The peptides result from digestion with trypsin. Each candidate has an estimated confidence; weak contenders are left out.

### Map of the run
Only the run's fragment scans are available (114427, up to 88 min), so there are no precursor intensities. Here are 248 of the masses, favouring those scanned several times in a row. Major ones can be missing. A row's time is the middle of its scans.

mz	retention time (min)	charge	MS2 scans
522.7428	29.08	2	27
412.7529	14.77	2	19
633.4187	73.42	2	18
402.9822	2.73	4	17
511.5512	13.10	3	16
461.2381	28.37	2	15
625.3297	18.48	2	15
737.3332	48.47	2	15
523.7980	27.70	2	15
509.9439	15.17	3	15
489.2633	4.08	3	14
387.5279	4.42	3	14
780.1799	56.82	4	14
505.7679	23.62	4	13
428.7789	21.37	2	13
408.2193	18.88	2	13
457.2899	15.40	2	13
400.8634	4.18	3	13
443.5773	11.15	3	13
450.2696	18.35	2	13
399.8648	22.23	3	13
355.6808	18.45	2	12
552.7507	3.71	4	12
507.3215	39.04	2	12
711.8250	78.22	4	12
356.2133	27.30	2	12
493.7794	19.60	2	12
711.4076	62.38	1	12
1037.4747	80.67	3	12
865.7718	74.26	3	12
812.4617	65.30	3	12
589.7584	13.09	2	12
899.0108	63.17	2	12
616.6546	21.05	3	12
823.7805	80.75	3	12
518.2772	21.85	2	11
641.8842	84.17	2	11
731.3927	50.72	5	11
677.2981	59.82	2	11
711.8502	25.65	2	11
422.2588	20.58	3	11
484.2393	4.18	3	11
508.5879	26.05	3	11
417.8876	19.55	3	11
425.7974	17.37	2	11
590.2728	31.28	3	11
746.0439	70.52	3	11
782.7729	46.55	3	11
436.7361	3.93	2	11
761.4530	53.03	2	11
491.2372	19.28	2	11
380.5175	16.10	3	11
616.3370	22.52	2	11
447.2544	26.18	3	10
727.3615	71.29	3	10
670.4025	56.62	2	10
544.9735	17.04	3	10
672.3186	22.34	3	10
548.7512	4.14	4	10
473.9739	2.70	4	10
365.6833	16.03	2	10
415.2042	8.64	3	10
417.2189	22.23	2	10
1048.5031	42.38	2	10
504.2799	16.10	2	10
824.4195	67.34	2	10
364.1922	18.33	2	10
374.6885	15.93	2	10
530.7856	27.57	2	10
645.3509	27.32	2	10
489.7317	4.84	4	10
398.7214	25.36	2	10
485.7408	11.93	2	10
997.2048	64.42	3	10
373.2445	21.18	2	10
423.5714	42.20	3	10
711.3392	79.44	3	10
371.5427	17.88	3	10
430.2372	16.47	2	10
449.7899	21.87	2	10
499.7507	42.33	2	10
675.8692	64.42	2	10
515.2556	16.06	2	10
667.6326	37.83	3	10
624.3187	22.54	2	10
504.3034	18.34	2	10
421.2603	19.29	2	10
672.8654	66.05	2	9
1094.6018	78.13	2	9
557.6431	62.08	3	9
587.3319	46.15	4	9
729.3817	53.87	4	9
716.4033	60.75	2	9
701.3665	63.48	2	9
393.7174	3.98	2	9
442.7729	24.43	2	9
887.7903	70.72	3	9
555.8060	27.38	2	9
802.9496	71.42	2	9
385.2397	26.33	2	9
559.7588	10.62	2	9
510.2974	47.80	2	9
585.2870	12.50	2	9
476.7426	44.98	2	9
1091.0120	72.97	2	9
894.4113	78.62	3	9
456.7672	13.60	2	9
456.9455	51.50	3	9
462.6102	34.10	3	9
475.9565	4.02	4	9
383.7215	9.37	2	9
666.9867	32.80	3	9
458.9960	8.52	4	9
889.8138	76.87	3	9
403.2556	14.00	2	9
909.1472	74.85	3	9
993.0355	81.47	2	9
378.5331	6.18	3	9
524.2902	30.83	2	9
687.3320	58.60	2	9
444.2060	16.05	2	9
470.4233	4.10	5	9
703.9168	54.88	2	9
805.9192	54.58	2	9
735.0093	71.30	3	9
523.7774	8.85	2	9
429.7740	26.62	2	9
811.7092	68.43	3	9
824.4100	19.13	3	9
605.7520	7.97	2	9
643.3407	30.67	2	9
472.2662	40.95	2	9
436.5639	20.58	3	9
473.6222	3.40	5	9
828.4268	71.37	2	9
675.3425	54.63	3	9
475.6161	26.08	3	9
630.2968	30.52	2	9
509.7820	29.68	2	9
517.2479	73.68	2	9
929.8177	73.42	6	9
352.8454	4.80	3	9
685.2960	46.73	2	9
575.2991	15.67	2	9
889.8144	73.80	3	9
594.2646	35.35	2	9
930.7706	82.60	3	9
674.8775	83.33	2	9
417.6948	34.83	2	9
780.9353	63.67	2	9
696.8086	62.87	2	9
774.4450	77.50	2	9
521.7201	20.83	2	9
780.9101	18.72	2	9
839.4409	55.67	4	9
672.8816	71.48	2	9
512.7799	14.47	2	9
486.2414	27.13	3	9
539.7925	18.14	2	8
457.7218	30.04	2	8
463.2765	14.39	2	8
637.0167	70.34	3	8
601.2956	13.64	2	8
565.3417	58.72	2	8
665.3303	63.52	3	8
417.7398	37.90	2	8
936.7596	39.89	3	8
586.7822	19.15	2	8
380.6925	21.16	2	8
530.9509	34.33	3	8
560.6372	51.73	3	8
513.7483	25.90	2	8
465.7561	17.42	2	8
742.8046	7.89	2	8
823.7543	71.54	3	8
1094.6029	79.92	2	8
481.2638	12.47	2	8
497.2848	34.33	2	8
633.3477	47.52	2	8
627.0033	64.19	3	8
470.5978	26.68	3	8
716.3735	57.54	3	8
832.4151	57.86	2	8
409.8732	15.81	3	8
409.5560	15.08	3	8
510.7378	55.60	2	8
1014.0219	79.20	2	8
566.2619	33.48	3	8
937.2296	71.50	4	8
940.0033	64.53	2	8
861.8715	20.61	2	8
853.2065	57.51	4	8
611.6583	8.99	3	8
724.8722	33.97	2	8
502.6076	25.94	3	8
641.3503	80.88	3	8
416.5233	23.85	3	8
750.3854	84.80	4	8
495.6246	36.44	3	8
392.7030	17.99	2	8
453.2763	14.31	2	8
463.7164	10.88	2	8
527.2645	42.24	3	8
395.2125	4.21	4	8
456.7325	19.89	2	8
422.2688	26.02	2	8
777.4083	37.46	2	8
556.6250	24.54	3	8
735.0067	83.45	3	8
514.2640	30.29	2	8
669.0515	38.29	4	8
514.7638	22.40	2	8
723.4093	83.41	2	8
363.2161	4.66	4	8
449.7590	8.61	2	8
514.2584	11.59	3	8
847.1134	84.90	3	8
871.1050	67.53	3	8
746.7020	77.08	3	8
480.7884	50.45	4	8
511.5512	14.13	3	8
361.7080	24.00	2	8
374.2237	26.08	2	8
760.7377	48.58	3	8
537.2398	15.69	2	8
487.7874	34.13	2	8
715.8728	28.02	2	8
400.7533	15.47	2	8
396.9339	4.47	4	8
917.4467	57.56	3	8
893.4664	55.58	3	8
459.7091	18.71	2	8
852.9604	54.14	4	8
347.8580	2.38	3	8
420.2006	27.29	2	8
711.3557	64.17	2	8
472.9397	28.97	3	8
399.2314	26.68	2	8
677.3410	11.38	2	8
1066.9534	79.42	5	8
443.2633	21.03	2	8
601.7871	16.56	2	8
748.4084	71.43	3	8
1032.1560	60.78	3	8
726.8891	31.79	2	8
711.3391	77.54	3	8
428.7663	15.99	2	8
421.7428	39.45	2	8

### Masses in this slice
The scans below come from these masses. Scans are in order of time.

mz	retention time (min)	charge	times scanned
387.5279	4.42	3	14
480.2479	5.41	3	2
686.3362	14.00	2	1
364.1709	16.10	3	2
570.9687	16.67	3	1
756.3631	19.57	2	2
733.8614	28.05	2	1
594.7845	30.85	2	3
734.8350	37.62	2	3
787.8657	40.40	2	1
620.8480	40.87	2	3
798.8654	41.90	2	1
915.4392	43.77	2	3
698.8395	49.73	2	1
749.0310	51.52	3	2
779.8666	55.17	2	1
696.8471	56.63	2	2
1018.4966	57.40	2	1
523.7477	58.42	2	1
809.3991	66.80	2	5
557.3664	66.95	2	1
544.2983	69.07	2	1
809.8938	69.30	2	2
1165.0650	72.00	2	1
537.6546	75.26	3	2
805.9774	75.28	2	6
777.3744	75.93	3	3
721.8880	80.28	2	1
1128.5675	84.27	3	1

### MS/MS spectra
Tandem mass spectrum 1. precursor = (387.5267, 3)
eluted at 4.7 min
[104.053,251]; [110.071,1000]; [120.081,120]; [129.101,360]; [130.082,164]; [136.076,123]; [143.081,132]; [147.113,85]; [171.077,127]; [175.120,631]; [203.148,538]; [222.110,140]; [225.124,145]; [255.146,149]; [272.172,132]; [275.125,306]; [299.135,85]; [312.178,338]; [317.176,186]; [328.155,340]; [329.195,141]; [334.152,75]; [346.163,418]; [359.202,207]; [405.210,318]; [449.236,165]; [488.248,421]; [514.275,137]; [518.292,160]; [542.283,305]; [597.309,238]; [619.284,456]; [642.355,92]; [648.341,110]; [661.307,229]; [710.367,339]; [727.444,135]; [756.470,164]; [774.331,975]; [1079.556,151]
Identified fragments: 175.120 y1+ +R, 272.172 y2+ +P, 359.202 y3+ +S, 488.248 y4+ +E, 619.284 y5+ +M, 275.125 b2+ +HH, 346.163 b3+ +A, 222.110 b4++ +P, 542.283 b5+ +V, 255.146 y2-NH3+, 328.155 b3-H2O+, 104.053 M immonium, 110.071 H immonium
Shortlist:
1. HHAPVMESPR (very high)

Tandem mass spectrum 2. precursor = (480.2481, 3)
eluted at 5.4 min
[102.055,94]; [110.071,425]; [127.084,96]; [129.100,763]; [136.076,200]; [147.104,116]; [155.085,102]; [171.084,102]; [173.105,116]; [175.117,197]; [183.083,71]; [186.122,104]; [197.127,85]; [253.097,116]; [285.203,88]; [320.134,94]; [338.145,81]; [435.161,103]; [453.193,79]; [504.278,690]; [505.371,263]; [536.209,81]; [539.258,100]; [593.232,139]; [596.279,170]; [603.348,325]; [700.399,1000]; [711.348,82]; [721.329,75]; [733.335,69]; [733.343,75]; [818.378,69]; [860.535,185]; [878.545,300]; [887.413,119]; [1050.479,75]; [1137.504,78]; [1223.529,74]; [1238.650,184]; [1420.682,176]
Identified fragments: 175.117 y1+ +R, 504.278 y4+ +SLE, 603.348 y5+ +V, 700.399 y6+ +P, 1238.650 y11+, 338.145 b3+ +EAH, 320.134 b3-H2O+, 435.161 b4-H2O+, 536.209 b5-H2O+, 593.232 b6-H2O+, 721.329 b7-H2O+, 818.378 b8-H2O+, 102.055 a1+, 186.122 internal-GK, 197.127 internal-PV, 110.071 H immonium
Shortlist:
1. EAHDTGKPVSLER (very high)

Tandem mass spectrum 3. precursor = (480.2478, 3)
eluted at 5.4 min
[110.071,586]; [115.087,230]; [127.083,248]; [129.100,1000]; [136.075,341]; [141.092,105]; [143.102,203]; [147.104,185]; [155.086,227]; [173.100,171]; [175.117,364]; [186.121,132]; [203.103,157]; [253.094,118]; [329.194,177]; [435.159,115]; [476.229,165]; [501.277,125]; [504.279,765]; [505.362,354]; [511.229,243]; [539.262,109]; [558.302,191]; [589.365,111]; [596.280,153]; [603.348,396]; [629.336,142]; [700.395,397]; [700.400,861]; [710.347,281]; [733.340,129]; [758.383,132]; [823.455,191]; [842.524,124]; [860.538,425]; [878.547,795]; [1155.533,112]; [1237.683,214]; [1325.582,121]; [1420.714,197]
Same precursor as scan 2 and at about the same time. Shared peaks include that scan's y1+, y4+, y5+ and y6+.
Identified fragments: 175.117 y1+ +R, 504.279 y4+ +SLE, 603.348 y5+ +V, 700.400 y6+ +P, 435.159 b4-H2O+, 110.071 H immonium
Shortlist:
1. EAHDTGKPVSLER (high)

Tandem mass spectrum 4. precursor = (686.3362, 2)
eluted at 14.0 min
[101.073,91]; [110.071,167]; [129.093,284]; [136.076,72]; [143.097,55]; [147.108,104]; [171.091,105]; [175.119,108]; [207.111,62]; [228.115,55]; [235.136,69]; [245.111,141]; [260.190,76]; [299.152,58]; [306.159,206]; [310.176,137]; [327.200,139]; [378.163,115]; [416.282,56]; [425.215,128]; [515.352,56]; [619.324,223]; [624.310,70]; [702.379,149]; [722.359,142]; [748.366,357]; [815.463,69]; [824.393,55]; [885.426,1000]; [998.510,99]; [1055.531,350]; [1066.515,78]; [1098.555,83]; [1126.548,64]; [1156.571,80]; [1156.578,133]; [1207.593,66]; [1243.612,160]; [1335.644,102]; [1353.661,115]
Identified fragments: 175.119 y1+ +R, 306.159 y2+ +M, 619.324 y5+ +ALE, 748.366 y6+ +E, 885.426 y7+ +H, 998.510 y8+ +I, 1055.531 y9+ +G, 1156.578 y10+ +T, 1243.612 y11+ +S, 624.310 b7+, 824.393 b9+ +EA, 1066.515 b11+ +LE, 110.071 H immonium
Shortlist:
1. GASTGIHEALEMR (very high)

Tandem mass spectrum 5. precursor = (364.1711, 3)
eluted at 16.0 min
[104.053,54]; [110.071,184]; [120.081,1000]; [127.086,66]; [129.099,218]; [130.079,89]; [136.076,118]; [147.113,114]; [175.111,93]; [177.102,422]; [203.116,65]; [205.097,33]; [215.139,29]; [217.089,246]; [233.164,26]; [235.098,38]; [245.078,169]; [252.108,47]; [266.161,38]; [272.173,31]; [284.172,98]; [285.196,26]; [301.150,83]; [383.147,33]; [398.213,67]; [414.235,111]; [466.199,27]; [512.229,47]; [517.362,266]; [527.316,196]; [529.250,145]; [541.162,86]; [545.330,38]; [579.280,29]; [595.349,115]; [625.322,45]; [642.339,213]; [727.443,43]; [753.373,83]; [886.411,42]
Identified fragments: 147.113 y1+ +K, 284.172 y2+ +H, 398.213 y3+ +N, 529.250 y4+ +M, 642.339 y5+ +L, 886.411 y7+ +DE, 205.097 b2+ +GF, 266.161 y2-H2O+, 512.229 y4-NH3+, 753.373 y6-H2O+, 177.102 a2+, 245.078 internal-DE, 252.108 internal-NH, 383.147 internal-MNH, 104.053 M immonium, 110.071 H immonium, 120.081 F immonium
Shortlist:
1. GFDELMNHK (very high)

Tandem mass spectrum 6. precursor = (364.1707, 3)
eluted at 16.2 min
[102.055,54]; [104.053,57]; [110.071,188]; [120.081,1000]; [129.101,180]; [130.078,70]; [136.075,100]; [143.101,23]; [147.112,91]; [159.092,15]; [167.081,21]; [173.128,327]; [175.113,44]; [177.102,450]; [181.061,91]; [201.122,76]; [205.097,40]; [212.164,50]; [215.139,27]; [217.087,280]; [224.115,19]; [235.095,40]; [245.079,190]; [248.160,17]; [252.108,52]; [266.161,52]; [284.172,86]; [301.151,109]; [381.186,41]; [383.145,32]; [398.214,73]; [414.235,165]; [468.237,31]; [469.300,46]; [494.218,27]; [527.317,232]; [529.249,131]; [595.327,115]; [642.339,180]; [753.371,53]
The same precursor as scan 5 and at about the same time. Recurring here: that scan's b2+, y1+, y2+, y3+, y4+ and y5+.
Identified fragments: 147.112 y1+ +K, 284.172 y2+ +H, 398.214 y3+ +N, 529.249 y4+ +M, 642.339 y5+ +L, 205.097 b2+ +GF, 129.101 y1-H2O+, 266.161 y2-H2O+, 381.186 y3-NH3+, 753.371 y6-H2O+, 177.102 a2+, 224.115 internal-NH-CO, 252.108 internal-NH, 102.055 E immonium, 104.053 M immonium, 110.071 H immonium, 120.081 F immonium
Shortlist:
1. GFDELMNHK (very high)

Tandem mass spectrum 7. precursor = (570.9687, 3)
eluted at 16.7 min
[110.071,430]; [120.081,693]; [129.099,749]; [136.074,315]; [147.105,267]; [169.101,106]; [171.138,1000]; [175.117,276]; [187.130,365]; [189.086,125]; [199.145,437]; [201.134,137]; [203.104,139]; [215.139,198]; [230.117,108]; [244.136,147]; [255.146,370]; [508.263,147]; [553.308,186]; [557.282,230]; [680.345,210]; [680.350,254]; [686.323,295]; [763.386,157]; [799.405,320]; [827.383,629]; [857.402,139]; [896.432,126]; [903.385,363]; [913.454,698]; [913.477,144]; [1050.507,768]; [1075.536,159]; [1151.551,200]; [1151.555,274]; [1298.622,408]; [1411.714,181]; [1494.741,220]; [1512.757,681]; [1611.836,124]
Identified fragments: 175.117 y1+ +R, 557.282 y5+, 686.323 y6+ +E, 799.405 y7+ +L, 913.454 y8+ +N, 1050.507 y9+ +H, 1151.555 y10+ +T, 1298.622 y11+ +F, 1411.714 y12+ +L, 1512.757 y13+ +T, 1611.836 y14+ +V, 199.145 b2+ +VV, 896.432 y8-NH3+, 1494.741 y13-H2O+, 215.139 internal-TL, 110.071 H immonium, 120.081 F immonium
Shortlist:
1. VVTLFTHNLESSHAR (very high)

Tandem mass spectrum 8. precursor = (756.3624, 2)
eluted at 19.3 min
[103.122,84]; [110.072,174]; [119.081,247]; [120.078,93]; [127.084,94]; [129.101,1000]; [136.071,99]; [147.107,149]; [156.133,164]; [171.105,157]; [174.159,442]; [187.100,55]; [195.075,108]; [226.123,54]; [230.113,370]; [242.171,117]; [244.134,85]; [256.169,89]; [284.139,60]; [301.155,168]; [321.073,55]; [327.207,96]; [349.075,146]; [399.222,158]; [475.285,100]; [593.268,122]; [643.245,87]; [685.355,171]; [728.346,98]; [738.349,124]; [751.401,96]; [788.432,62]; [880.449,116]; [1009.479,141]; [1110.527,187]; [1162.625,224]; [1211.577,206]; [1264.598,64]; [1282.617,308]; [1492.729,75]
Identified fragments: 475.285 y4+, 751.401 y6+ +FE, 880.449 y7+ +E, 1009.479 y8+ +E, 1110.527 y9+ +T, 1211.577 y10+ +T, 1282.617 y11+ +A, 230.113 b2+ +TQ, 301.155 b3+ +A, 129.101 y1-H2O+, 1264.598 y11-H2O+
Shortlist:
1. TQATTEEFESQLK (very high)

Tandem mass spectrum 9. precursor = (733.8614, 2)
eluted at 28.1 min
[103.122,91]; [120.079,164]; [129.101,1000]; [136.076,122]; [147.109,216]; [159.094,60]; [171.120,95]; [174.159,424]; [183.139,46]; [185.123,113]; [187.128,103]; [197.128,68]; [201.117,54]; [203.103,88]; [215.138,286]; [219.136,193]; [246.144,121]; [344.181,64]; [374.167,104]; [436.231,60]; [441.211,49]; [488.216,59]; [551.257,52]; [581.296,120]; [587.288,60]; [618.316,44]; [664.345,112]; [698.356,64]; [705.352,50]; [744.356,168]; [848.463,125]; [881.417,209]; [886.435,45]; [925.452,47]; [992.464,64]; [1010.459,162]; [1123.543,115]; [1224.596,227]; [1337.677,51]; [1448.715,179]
Identified fragments: 581.296 y5+, 744.356 y6+ +Y, 881.417 y7+ +H, 441.211 y7++, 1010.459 y8+ +E, 1123.543 y9+ +L, 1224.596 y10+ +T, 1337.677 y11+ +L, 344.181 b3+ +ELT, 886.435 b7+, 129.101 y1-H2O+, 992.464 y8-H2O+, 705.352 b6-H2O+, 925.452 b8-H2O+, 587.288 b10-H2O++, 215.138 a2+, 120.079 F immonium, 136.076 Y immonium
Shortlist:
1. ELTLEHYGFTEK (very high)

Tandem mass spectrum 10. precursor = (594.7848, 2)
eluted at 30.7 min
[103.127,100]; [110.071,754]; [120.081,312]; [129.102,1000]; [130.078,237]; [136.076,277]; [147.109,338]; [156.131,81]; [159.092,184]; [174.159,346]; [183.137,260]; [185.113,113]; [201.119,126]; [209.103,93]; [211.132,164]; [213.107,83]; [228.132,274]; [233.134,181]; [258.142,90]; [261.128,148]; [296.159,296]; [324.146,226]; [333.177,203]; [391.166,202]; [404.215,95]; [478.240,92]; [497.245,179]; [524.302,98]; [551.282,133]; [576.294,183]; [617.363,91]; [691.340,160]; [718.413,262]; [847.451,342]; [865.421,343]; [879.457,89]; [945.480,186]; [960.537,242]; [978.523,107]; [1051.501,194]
Identified fragments: 404.215 y4+, 551.282 y5+ +F, 865.421 y7+ +WQ, 1051.501 y8+ +W, 324.146 b2+ +HW, 129.102 y1-H2O+, 258.142 y2-H2O+, 110.071 H immonium, 120.081 F immonium, 159.092 W immonium
Shortlist:
1. HWWQFGAEK (very high)

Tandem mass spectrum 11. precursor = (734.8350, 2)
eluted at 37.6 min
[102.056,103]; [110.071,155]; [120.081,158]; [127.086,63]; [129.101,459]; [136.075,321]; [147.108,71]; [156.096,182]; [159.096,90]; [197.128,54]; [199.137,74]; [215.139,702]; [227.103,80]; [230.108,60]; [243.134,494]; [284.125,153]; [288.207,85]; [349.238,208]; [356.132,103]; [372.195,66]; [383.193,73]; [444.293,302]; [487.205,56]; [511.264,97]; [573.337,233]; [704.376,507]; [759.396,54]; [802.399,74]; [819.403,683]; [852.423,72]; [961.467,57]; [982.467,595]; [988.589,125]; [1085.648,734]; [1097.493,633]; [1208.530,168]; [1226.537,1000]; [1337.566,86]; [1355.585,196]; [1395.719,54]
Identified fragments: 288.207 y2+ +LR, 444.293 y4+ +GV, 573.337 y5+ +E, 704.376 y6+ +M, 819.403 y7+ +D, 982.467 y8+ +Y, 1097.493 y9+ +D, 1226.537 y10+ +E, 1355.585 y11+ +E, 243.134 b2+ +LE, 487.205 b4+ +ED, 1208.530 y10-H2O+, 1337.566 y11-H2O+, 215.139 a2+, 102.056 E immonium, 136.075 Y immonium
Shortlist:
1. LEEDYDMEGVLR (very high)

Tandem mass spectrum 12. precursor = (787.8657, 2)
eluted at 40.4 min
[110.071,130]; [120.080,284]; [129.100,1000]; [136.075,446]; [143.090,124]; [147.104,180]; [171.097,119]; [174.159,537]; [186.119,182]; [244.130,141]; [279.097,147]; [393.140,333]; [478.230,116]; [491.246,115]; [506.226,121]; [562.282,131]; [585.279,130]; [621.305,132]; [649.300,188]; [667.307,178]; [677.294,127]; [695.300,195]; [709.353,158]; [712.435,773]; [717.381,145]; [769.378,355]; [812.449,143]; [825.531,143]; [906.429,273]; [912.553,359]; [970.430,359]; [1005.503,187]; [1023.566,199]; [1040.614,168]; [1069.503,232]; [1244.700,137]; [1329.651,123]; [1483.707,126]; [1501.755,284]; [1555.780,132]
Identified fragments: 491.246 y5+, 562.282 y6+ +A, 709.353 y7+ +F, 970.430 y9+ +NM(ox), 1069.503 y10+ +V, 279.097 b2+ +YD, 393.140 b3+ +N, 506.226 b4+ +L, 906.429 y9-CH4SO+, 1005.503 y10-CH4SO+, 478.230 a4+, 120.080 F immonium, 136.075 Y immonium
Shortlist:
1. YDNLVNM(ox)FAEASGK (high)

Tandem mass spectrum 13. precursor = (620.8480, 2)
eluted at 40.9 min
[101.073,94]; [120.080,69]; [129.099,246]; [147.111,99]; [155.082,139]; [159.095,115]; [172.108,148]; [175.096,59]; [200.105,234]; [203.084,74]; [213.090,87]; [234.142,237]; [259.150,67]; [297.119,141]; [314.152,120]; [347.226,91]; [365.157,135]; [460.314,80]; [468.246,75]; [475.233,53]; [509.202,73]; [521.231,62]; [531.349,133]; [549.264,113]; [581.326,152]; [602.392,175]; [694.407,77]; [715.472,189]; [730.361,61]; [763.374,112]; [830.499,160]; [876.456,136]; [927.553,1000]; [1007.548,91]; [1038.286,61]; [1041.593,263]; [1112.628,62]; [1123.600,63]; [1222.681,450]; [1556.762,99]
Identified fragments: 147.111 y1+ +K, 234.142 y2+ +S, 347.226 y3+ +I, 460.314 y4+ +L, 531.349 y5+ +A, 602.392 y6+ +A, 715.472 y7+ +L, 830.499 y8+ +D, 927.553 y9+ +P, 1041.593 y10+ +N, 1112.628 y11+ +A, 200.105 b2+ +QA, 314.152 b3+ +N, 1007.548 b10+, 297.119 b3-NH3+, 509.202 b5-NH3+, 763.374 b8-H2O+, 876.456 b9-H2O+, 172.108 a2+, 468.246 internal-PDLAA, 581.326 internal-PDLAAL
Shortlist:
1. QANPDLAALISK (very high)

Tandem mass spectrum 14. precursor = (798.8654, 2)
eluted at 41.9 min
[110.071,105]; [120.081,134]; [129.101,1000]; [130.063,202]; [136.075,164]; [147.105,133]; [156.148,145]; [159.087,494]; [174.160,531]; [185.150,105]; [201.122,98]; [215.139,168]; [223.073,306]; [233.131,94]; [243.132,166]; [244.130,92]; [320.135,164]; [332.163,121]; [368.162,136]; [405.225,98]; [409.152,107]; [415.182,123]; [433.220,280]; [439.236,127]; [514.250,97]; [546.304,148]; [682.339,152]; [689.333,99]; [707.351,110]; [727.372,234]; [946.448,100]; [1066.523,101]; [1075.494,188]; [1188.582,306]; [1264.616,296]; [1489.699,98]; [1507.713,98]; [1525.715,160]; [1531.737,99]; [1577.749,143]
Identified fragments: 223.073 y2+ +M(ox)G, 409.152 y3+ +W, 243.132 b2+ +IE, 946.448 b8+, 1075.494 b9+ +E, 1188.582 b10+ +L, 215.139 a2+, 136.075 Y immonium
Shortlist:
1. IEEDKPYAELWM(ox)G (high)

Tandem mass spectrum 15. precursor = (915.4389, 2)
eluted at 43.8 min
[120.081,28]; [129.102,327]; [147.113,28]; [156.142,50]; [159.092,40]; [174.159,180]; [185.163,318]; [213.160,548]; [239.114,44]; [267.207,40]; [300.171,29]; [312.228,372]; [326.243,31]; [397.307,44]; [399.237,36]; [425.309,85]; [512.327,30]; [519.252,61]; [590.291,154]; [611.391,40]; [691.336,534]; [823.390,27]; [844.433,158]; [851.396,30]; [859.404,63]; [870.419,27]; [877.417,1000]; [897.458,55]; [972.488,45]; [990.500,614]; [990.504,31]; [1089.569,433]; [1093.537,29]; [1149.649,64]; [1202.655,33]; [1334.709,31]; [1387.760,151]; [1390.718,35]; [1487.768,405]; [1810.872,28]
Identified fragments: none made
Shortlist: not identified

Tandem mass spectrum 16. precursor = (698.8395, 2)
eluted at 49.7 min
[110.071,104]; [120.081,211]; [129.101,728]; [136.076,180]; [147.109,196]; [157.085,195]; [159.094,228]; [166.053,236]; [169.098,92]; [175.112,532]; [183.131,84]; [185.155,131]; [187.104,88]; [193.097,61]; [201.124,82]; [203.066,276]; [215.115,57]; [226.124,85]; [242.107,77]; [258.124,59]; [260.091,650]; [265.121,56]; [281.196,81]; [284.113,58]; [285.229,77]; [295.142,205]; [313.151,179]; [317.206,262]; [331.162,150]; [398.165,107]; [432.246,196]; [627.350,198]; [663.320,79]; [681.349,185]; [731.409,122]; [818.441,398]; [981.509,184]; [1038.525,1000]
Identified fragments: 432.246 y4+, 731.409 y6+ +WI, 818.441 y7+ +S, 981.509 y8+ +Y, 1038.525 y9+ +G, 203.066 b2+ +SD, 260.091 b3+ +G, 129.101 y1-H2O+, 398.165 b5-H2O+, 136.076 Y immonium, 159.094 W immonium
Shortlist:
1. SDGVGYSWIDGLK (very high)

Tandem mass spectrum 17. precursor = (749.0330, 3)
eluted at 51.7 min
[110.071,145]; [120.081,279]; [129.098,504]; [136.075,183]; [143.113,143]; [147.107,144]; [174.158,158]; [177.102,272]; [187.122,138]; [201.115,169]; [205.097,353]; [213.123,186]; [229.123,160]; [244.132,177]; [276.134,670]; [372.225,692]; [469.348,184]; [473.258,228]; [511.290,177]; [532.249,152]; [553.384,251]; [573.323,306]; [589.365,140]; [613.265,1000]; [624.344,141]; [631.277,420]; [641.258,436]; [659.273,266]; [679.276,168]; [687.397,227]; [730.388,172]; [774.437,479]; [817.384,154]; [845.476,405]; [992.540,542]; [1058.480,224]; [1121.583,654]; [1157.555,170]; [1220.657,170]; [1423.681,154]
Identified fragments: 532.249 y5+, 817.384 y8+ +GEV, 624.344 b7+, 1058.480 y11-H2O+, 110.071 H immonium, 120.081 F immonium
Shortlist:
1. LAGADPVLGVEM(ox)ASTGEVATFGH (low)

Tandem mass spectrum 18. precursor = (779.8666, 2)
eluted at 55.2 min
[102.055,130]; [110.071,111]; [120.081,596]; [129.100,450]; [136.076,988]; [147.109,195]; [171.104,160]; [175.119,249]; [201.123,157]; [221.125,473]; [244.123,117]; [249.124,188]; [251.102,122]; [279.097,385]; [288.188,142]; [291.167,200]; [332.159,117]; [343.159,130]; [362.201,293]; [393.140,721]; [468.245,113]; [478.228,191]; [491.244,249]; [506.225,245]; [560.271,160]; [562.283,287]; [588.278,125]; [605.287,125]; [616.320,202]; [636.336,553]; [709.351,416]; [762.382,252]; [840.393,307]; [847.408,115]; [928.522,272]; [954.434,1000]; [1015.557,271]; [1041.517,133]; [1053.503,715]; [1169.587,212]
Relative to scan 12, the neutral mass is about 16.00 Da lighter. Recurring here: that scan's b2+, b3+, b4+, y5+, y6+ and y7+. Moved by the same mass: scan 12's y9+ to 954.434, y10+ to 1053.503.
Identified fragments: 291.167 y3+ +SGK, 362.201 y4+ +A, 491.244 y5+ +E, 562.283 y6+ +A, 709.351 y7+ +F, 840.393 y8+ +M, 954.434 y9+ +N, 1053.503 y10+ +V, 279.097 b2+ +YD, 393.140 b3+ +N, 506.225 b4+ +L, 605.287 b5+ +V, 251.102 a2+, 478.228 a4+, 343.159 internal-DNL, 102.055 E immonium, 120.081 F immonium, 136.076 Y immonium
Shortlist:
1. YDNLVNMFAEASGK (very high)

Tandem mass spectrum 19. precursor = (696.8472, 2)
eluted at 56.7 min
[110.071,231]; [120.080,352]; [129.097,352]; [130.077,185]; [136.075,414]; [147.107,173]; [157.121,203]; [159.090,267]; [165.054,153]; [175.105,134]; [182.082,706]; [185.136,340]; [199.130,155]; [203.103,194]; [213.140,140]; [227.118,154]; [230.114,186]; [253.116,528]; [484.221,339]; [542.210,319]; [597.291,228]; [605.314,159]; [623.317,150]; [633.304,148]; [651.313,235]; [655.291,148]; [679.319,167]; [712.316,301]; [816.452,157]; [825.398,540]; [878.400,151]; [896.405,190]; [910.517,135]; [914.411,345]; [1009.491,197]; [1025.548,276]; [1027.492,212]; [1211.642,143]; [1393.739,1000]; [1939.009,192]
Identified fragments: 182.082 y1+ +Y, 253.116 y2+ +A, 203.103 b2+ +TT, 914.411 b9+, 1027.492 b10+ +L, 896.405 b9-H2O+, 1009.491 b10-H2O+, 175.105 a2+, 542.210 internal-PEEAD, 655.291 internal-PEEADI, 136.075 Y immonium
Shortlist:
1. TTPEEADIGLIAY (high)

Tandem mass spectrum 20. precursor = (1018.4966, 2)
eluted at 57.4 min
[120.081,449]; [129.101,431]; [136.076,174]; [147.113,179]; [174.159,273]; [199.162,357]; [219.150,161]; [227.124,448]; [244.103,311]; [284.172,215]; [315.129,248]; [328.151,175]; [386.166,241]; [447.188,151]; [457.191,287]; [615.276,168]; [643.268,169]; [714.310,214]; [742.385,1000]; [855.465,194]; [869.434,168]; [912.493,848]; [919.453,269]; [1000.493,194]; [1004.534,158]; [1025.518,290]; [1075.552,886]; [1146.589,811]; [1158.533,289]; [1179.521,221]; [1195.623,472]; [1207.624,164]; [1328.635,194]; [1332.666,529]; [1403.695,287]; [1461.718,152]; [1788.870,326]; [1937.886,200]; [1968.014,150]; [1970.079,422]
Identified fragments: 742.385 y6+, 855.465 y7+ +L, 912.493 y8+ +G, 1075.552 y9+ +Y, 1146.589 y10+ +A, 1332.666 y11+ +W, 1461.718 y12+ +E, 1788.870 y15+ +PET, 219.150 a2+, 328.151 internal-PET, 457.191 internal-PETE, 643.268 internal-PETEW, 714.310 internal-PETEWA, 120.081 F immonium, 136.076 Y immonium
Shortlist:
1. FVPETEWAYGLPELNNR isolated at M+1 (very high)

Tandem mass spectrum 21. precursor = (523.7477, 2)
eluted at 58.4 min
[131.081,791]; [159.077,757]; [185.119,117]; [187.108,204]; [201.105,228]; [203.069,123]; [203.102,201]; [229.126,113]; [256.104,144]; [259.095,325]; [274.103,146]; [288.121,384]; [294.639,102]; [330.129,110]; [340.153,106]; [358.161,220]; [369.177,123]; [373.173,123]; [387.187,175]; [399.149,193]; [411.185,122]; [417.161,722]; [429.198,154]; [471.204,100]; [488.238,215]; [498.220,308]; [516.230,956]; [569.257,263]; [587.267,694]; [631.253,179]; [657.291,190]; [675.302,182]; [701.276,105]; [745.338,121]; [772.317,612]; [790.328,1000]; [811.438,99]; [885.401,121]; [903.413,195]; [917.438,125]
Identified fragments: none made
Shortlist: none found

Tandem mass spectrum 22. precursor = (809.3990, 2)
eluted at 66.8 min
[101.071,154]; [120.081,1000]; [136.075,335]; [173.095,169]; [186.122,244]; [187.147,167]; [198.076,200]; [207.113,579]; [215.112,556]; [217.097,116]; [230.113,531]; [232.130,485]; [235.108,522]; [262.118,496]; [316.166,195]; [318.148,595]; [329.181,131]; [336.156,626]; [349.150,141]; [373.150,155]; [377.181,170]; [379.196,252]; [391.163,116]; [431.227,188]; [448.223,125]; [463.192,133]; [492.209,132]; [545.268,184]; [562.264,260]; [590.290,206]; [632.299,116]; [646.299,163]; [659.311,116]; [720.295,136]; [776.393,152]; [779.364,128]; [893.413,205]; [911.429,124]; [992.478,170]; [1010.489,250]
Identified fragments: 232.130 y2+ +NV, 379.196 y3+ +F, 235.108 b2+ +AY, 336.156 b3+ +T, 911.429 b8+, 1010.489 b9+ +V, 590.290 y5-H2O+, 217.097 b2-H2O+, 318.148 b3-H2O+, 431.227 b4-H2O+, 545.268 b5-H2O+, 632.299 b6-H2O+, 779.364 b7-H2O+, 893.413 b8-H2O+, 992.478 b9-H2O+, 207.113 a2+, 230.113 internal-TQ, 262.118 internal-FN, 329.181 internal-TIN, 349.150 internal-NSF, 377.181 internal-TQF, 448.223 internal-SFNV, 463.192 internal-NSFN, 101.071 Q immonium, 120.081 F immonium, 136.075 Y immonium
Shortlist:
1. AYTINSFNVTQFNV (high)

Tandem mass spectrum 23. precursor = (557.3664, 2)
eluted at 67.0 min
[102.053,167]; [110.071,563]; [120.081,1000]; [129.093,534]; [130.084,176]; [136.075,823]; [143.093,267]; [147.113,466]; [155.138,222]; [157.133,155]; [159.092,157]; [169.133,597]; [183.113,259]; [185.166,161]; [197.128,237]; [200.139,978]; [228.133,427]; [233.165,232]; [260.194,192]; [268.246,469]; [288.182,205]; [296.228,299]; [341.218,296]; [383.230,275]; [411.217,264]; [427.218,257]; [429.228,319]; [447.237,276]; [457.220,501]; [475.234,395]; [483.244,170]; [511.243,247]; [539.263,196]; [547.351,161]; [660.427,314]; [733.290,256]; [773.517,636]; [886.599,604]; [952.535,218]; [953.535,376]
Identified fragments: 147.113 y1+ +K, 260.194 y2+ +I, 547.351 y5+ +SSI, 660.427 y6+ +L, 773.517 y7+ +L, 886.599 y8+ +L, 228.133 b2+ +NL, 341.218 b3+ +L, 130.084 y1-NH3+, 200.139 a2+
Shortlist:
1. NLLLLSSIIK (very high)

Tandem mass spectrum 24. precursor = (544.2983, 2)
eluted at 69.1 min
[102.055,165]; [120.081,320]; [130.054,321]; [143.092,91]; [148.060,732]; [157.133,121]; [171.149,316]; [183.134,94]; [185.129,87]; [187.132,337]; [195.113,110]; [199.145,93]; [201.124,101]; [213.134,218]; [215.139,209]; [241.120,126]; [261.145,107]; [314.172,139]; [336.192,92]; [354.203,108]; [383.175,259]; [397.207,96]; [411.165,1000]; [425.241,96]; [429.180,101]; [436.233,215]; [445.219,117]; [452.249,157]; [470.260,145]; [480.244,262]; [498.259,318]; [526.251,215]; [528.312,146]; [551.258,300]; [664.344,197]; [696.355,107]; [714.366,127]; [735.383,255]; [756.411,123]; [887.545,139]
Identified fragments: 148.060 y1+ +E, 261.145 y2+ +I, 215.139 b2+ +TL, 756.411 b7+, 314.172 y3-H2O+, 102.055 E immonium
Shortlist:
1. TLLEAIDAIE (very high)

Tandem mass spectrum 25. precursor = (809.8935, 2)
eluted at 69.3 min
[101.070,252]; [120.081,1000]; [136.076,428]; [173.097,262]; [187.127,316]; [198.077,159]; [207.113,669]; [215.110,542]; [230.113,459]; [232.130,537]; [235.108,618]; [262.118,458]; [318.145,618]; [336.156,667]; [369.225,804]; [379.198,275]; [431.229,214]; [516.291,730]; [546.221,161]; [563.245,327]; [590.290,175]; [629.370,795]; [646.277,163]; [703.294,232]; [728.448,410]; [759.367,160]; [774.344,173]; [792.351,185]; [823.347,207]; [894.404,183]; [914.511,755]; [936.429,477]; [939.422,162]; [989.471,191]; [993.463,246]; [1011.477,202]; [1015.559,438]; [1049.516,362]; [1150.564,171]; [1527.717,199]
Compared with scan 22, the neutral mass is about 0.99 Da heavier. The peaks in common include that scan's b2+, b3+, y2+ and y3+. Shifted by that mass: that scan's b9+ to 1011.477.
Identified fragments: 232.130 y2+ +NV, 379.198 y3+ +F, 235.108 b2+ +AY, 336.156 b3+ +T, 1011.477 b9+, 590.290 y5-H2O+, 318.145 b3-H2O+, 431.229 b4-H2O+, 894.404 b8-H2O+, 993.463 b9-H2O+, 207.113 a2+, 101.070 Q immonium, 120.081 F immonium, 136.076 Y immonium
Shortlist:
1. AYTINSFN(deam)VTQFNV (low)
2. AYTIN(deam)SFNVTQFNV (very low)
Too few site-determining ions to place the modification firmly.

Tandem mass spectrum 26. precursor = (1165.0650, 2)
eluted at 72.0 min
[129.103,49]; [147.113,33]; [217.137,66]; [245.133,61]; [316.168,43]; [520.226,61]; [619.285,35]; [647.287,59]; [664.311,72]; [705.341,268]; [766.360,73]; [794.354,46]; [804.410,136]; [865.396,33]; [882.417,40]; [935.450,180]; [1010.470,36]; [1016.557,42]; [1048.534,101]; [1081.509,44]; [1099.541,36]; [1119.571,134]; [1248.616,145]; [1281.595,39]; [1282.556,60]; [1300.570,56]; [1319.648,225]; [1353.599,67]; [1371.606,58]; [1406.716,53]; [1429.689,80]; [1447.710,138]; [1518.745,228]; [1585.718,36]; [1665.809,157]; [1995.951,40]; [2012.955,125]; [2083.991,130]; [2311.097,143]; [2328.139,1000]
Identified fragments: 147.113 y1+ +K, 520.226 y4+ +DEE, 705.341 y6+ +GK, 804.410 y7+ +V, 935.450 y8+ +M, 1048.534 y9+ +L, 1119.571 y10+ +A, 1248.616 y11+ +E, 1319.648 y12+ +A, 1447.710 y13+ +Q, 1518.745 y14+ +A, 1665.809 y15+ +F, 1099.541 y20++, 245.133 b2+ +ML, 316.168 b3+ +A, 664.311 b6+ +SNF, 882.417 b8+ +FA, 1010.470 b9+ +Q, 1081.509 b10+ +A, 1281.595 b12+ +EA, 129.103 y1-H2O+, 1429.689 y13-H2O+, 1995.951 y18-H2O+, 647.287 b6-NH3+, 794.354 b7-NH3+, 865.396 b8-NH3+, 217.137 a2+
Shortlist:
1. MLASNFFAQAEALMVGKDEEK (very high)

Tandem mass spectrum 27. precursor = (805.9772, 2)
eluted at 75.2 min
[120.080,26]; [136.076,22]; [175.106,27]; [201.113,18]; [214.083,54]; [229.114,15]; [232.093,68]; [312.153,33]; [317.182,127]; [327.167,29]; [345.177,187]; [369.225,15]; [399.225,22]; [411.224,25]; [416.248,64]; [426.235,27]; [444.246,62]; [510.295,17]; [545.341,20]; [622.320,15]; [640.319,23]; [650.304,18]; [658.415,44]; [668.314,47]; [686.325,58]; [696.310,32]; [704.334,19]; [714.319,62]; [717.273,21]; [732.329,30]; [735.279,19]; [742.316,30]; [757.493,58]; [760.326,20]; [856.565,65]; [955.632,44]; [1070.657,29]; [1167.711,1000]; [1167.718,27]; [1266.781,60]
Identified fragments: 545.341 y5+, 757.493 y7+ +VI, 856.565 y8+ +V, 955.632 y9+ +V, 1070.657 y10+ +D, 1167.711 y11+ +P, 1266.781 y12+ +V, 232.093 b3+ +SSG, 345.177 b4+ +L, 444.246 b5+ +V, 214.083 b3-H2O+, 327.167 b4-H2O+, 426.235 b5-H2O+, 317.182 a4+, 416.248 a5+, 312.153 internal-VPD, 411.224 internal-VPDV, 510.295 internal-PDVVV
Shortlist:
1. SSGLVPDVVVIVATVR (very high)

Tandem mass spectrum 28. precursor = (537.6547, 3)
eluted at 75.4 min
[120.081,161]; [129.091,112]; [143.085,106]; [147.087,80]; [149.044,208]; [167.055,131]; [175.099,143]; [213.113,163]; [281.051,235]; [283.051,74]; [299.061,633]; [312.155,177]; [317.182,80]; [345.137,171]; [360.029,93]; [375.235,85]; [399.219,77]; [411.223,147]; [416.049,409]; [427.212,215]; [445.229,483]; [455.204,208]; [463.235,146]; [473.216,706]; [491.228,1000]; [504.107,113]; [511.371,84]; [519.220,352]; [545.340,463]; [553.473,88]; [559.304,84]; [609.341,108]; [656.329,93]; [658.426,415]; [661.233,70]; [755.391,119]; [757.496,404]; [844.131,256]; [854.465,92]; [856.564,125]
Same neutral mass as scan 27, at another charge and at about the same time. The peaks in common include scan 27's y5+, y7+ and y8+.
Identified fragments: 375.235 y3+ +TVR, 545.340 y5+ +VA, 658.426 y6+ +I, 757.496 y7+ +V, 856.564 y8+ +V, 656.329 b7+, 755.391 b8+ +V, 854.465 b9+ +V, 312.155 internal-VPD, 411.223 internal-VPDV
Shortlist:
1. SSGLVPDVVVIVATVR (high)

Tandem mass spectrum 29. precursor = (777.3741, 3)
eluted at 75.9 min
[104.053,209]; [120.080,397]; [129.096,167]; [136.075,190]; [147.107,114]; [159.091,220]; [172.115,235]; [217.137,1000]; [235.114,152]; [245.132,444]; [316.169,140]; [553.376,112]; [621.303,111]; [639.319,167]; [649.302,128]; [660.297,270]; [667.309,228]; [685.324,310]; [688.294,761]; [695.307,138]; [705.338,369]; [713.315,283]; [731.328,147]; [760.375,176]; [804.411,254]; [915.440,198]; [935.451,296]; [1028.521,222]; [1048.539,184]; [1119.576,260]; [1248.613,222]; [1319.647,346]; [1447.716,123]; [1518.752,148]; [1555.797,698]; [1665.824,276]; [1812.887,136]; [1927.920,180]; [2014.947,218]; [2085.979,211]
Against scan 26, the neutral mass is about 0.99 Da heavier. Recurring here: scan 26's y8+, y9+, y10+, y11+, y12+, y13+, y14+ and y15+.
Identified fragments: 705.338 y6+, 804.411 y7+ +V, 935.451 y8+ +M, 1048.539 y9+ +L, 1119.576 y10+ +A, 1248.613 y11+ +E, 1319.647 y12+ +A, 1447.716 y13+ +Q, 1518.752 y14+ +A, 1665.824 y15+ +F, 1812.887 y16+ +F, 1927.920 y17+ +N(deam), 2014.947 y18+ +S, 2085.979 y19+ +A, 245.132 b2+ +ML, 316.169 b3+ +A, 217.137 a2+, 104.053 M immonium, 120.080 F immonium
Shortlist:
1. MLASN(deam)FFAQAEALMVGKDEEK (moderate)
2. MLASNFFAQAEALMVGKDEEK isolated at M+1 (very low)
A deamidated peptide is hard to tell from a heavier isotope of the unmodified one.

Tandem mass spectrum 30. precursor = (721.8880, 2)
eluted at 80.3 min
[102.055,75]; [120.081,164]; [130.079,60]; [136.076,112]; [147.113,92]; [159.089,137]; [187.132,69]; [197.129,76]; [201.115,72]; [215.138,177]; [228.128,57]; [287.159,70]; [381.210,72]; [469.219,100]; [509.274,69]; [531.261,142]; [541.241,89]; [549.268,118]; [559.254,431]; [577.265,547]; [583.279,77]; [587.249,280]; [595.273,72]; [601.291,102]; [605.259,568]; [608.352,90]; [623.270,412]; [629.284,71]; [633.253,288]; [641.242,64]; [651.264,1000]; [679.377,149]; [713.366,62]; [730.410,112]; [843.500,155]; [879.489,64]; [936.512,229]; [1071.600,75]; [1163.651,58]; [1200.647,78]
Identified fragments: 147.113 y1+ +K, 730.410 y6+, 843.500 y7+ +L, 1071.600 y9+ +DI, 1200.647 y10+ +E, 713.366 b6+, 102.055 a1+, 215.138 a2+
Shortlist:
1. ELEDILNQILDK (high)
Probably co-isolated: AGDWVAISGAAGGLGSLAVQYAK (3+), giving 381.210 y3+, 509.274 y4+, 679.377 y6+, 879.489 y8+, 936.512 y9+

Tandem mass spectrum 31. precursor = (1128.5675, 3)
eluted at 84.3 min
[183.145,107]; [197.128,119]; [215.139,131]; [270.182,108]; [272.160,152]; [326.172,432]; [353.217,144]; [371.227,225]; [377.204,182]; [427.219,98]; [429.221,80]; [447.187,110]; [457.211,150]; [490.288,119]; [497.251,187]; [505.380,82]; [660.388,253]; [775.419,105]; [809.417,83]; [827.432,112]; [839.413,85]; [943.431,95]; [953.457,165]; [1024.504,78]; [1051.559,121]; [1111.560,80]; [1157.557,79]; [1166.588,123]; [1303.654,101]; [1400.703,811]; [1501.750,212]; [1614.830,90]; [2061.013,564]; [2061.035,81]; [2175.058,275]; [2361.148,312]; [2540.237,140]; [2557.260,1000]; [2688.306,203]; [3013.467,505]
Identified fragments: 377.204 y3+ +TEK, 490.288 y4+ +I, 660.388 y6+ +GI, 775.419 y7+ +D, 1051.559 y9+ +YI, 1166.588 y10+ +D, 1303.654 y11+ +H, 1400.703 y12+ +P, 1501.750 y13+ +T, 1614.830 y14+ +I, 2061.013 y18+, 2175.058 y19+ +N, 2361.148 y20+ +W, 2557.260 y22+ +PV, 2688.306 y23+ +M, 3013.467 y26+ +PLD, 270.182 b3+ +VGI, 371.227 b4+ +T, 827.432 b8+, 2540.237 y22-NH3+, 353.217 b4-H2O+, 809.417 b8-H2O+, 197.128 internal-PV, 215.139 internal-IT, 272.160 internal-GIT, 326.172 internal-PLD, 427.219 internal-TPLD, 447.187 internal-PSFD, 457.211 internal-PLDM, 497.251 internal-PVWN
Shortlist:
1. VGITPLDMPVWNPSFDITPHDYIDGIITEK (very high)

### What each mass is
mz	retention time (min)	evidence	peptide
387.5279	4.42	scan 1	HHAPVMESPR
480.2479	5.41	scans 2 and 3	EAHDTGKPVSLER
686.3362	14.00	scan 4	GASTGIHEALEMR
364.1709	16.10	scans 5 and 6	GFDELMNHK
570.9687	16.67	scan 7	VVTLFTHNLESSHAR
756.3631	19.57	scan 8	TQATTEEFESQLK
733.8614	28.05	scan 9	ELTLEHYGFTEK
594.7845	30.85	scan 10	HWWQFGAEK
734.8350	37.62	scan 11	LEEDYDMEGVLR
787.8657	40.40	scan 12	YDNLVNM(ox)FAEASGK
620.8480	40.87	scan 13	QANPDLAALISK
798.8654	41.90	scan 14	IEEDKPYAELWM(ox)G
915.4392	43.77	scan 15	unlabelled
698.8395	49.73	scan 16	SDGVGYSWIDGLK
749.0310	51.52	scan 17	LAGADPVLGVEM(ox)ASTGEVATFGH (uncertain)
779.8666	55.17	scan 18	YDNLVNMFAEASGK
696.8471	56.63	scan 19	TTPEEADIGLIAY
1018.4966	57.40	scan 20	FVPETEWAYGLPELNNR isolated at M+1
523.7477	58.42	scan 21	unlabelled
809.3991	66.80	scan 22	AYTINSFNVTQFNV
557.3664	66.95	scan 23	NLLLLSSIIK
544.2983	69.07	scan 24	TLLEAIDAIE
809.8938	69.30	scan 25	AYTINSFN(deam)VTQFNV (site uncertain)
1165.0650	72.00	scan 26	MLASNFFAQAEALMVGKDEEK
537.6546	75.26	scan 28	SSGLVPDVVVIVATVR
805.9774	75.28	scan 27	SSGLVPDVVVIVATVR
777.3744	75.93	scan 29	MLASN(deam)FFAQAEALMVGKDEEK (uncertain)
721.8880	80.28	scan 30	ELEDILNQILDK
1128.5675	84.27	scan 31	VGITPLDMPVWNPSFDITPHDYIDGIITEK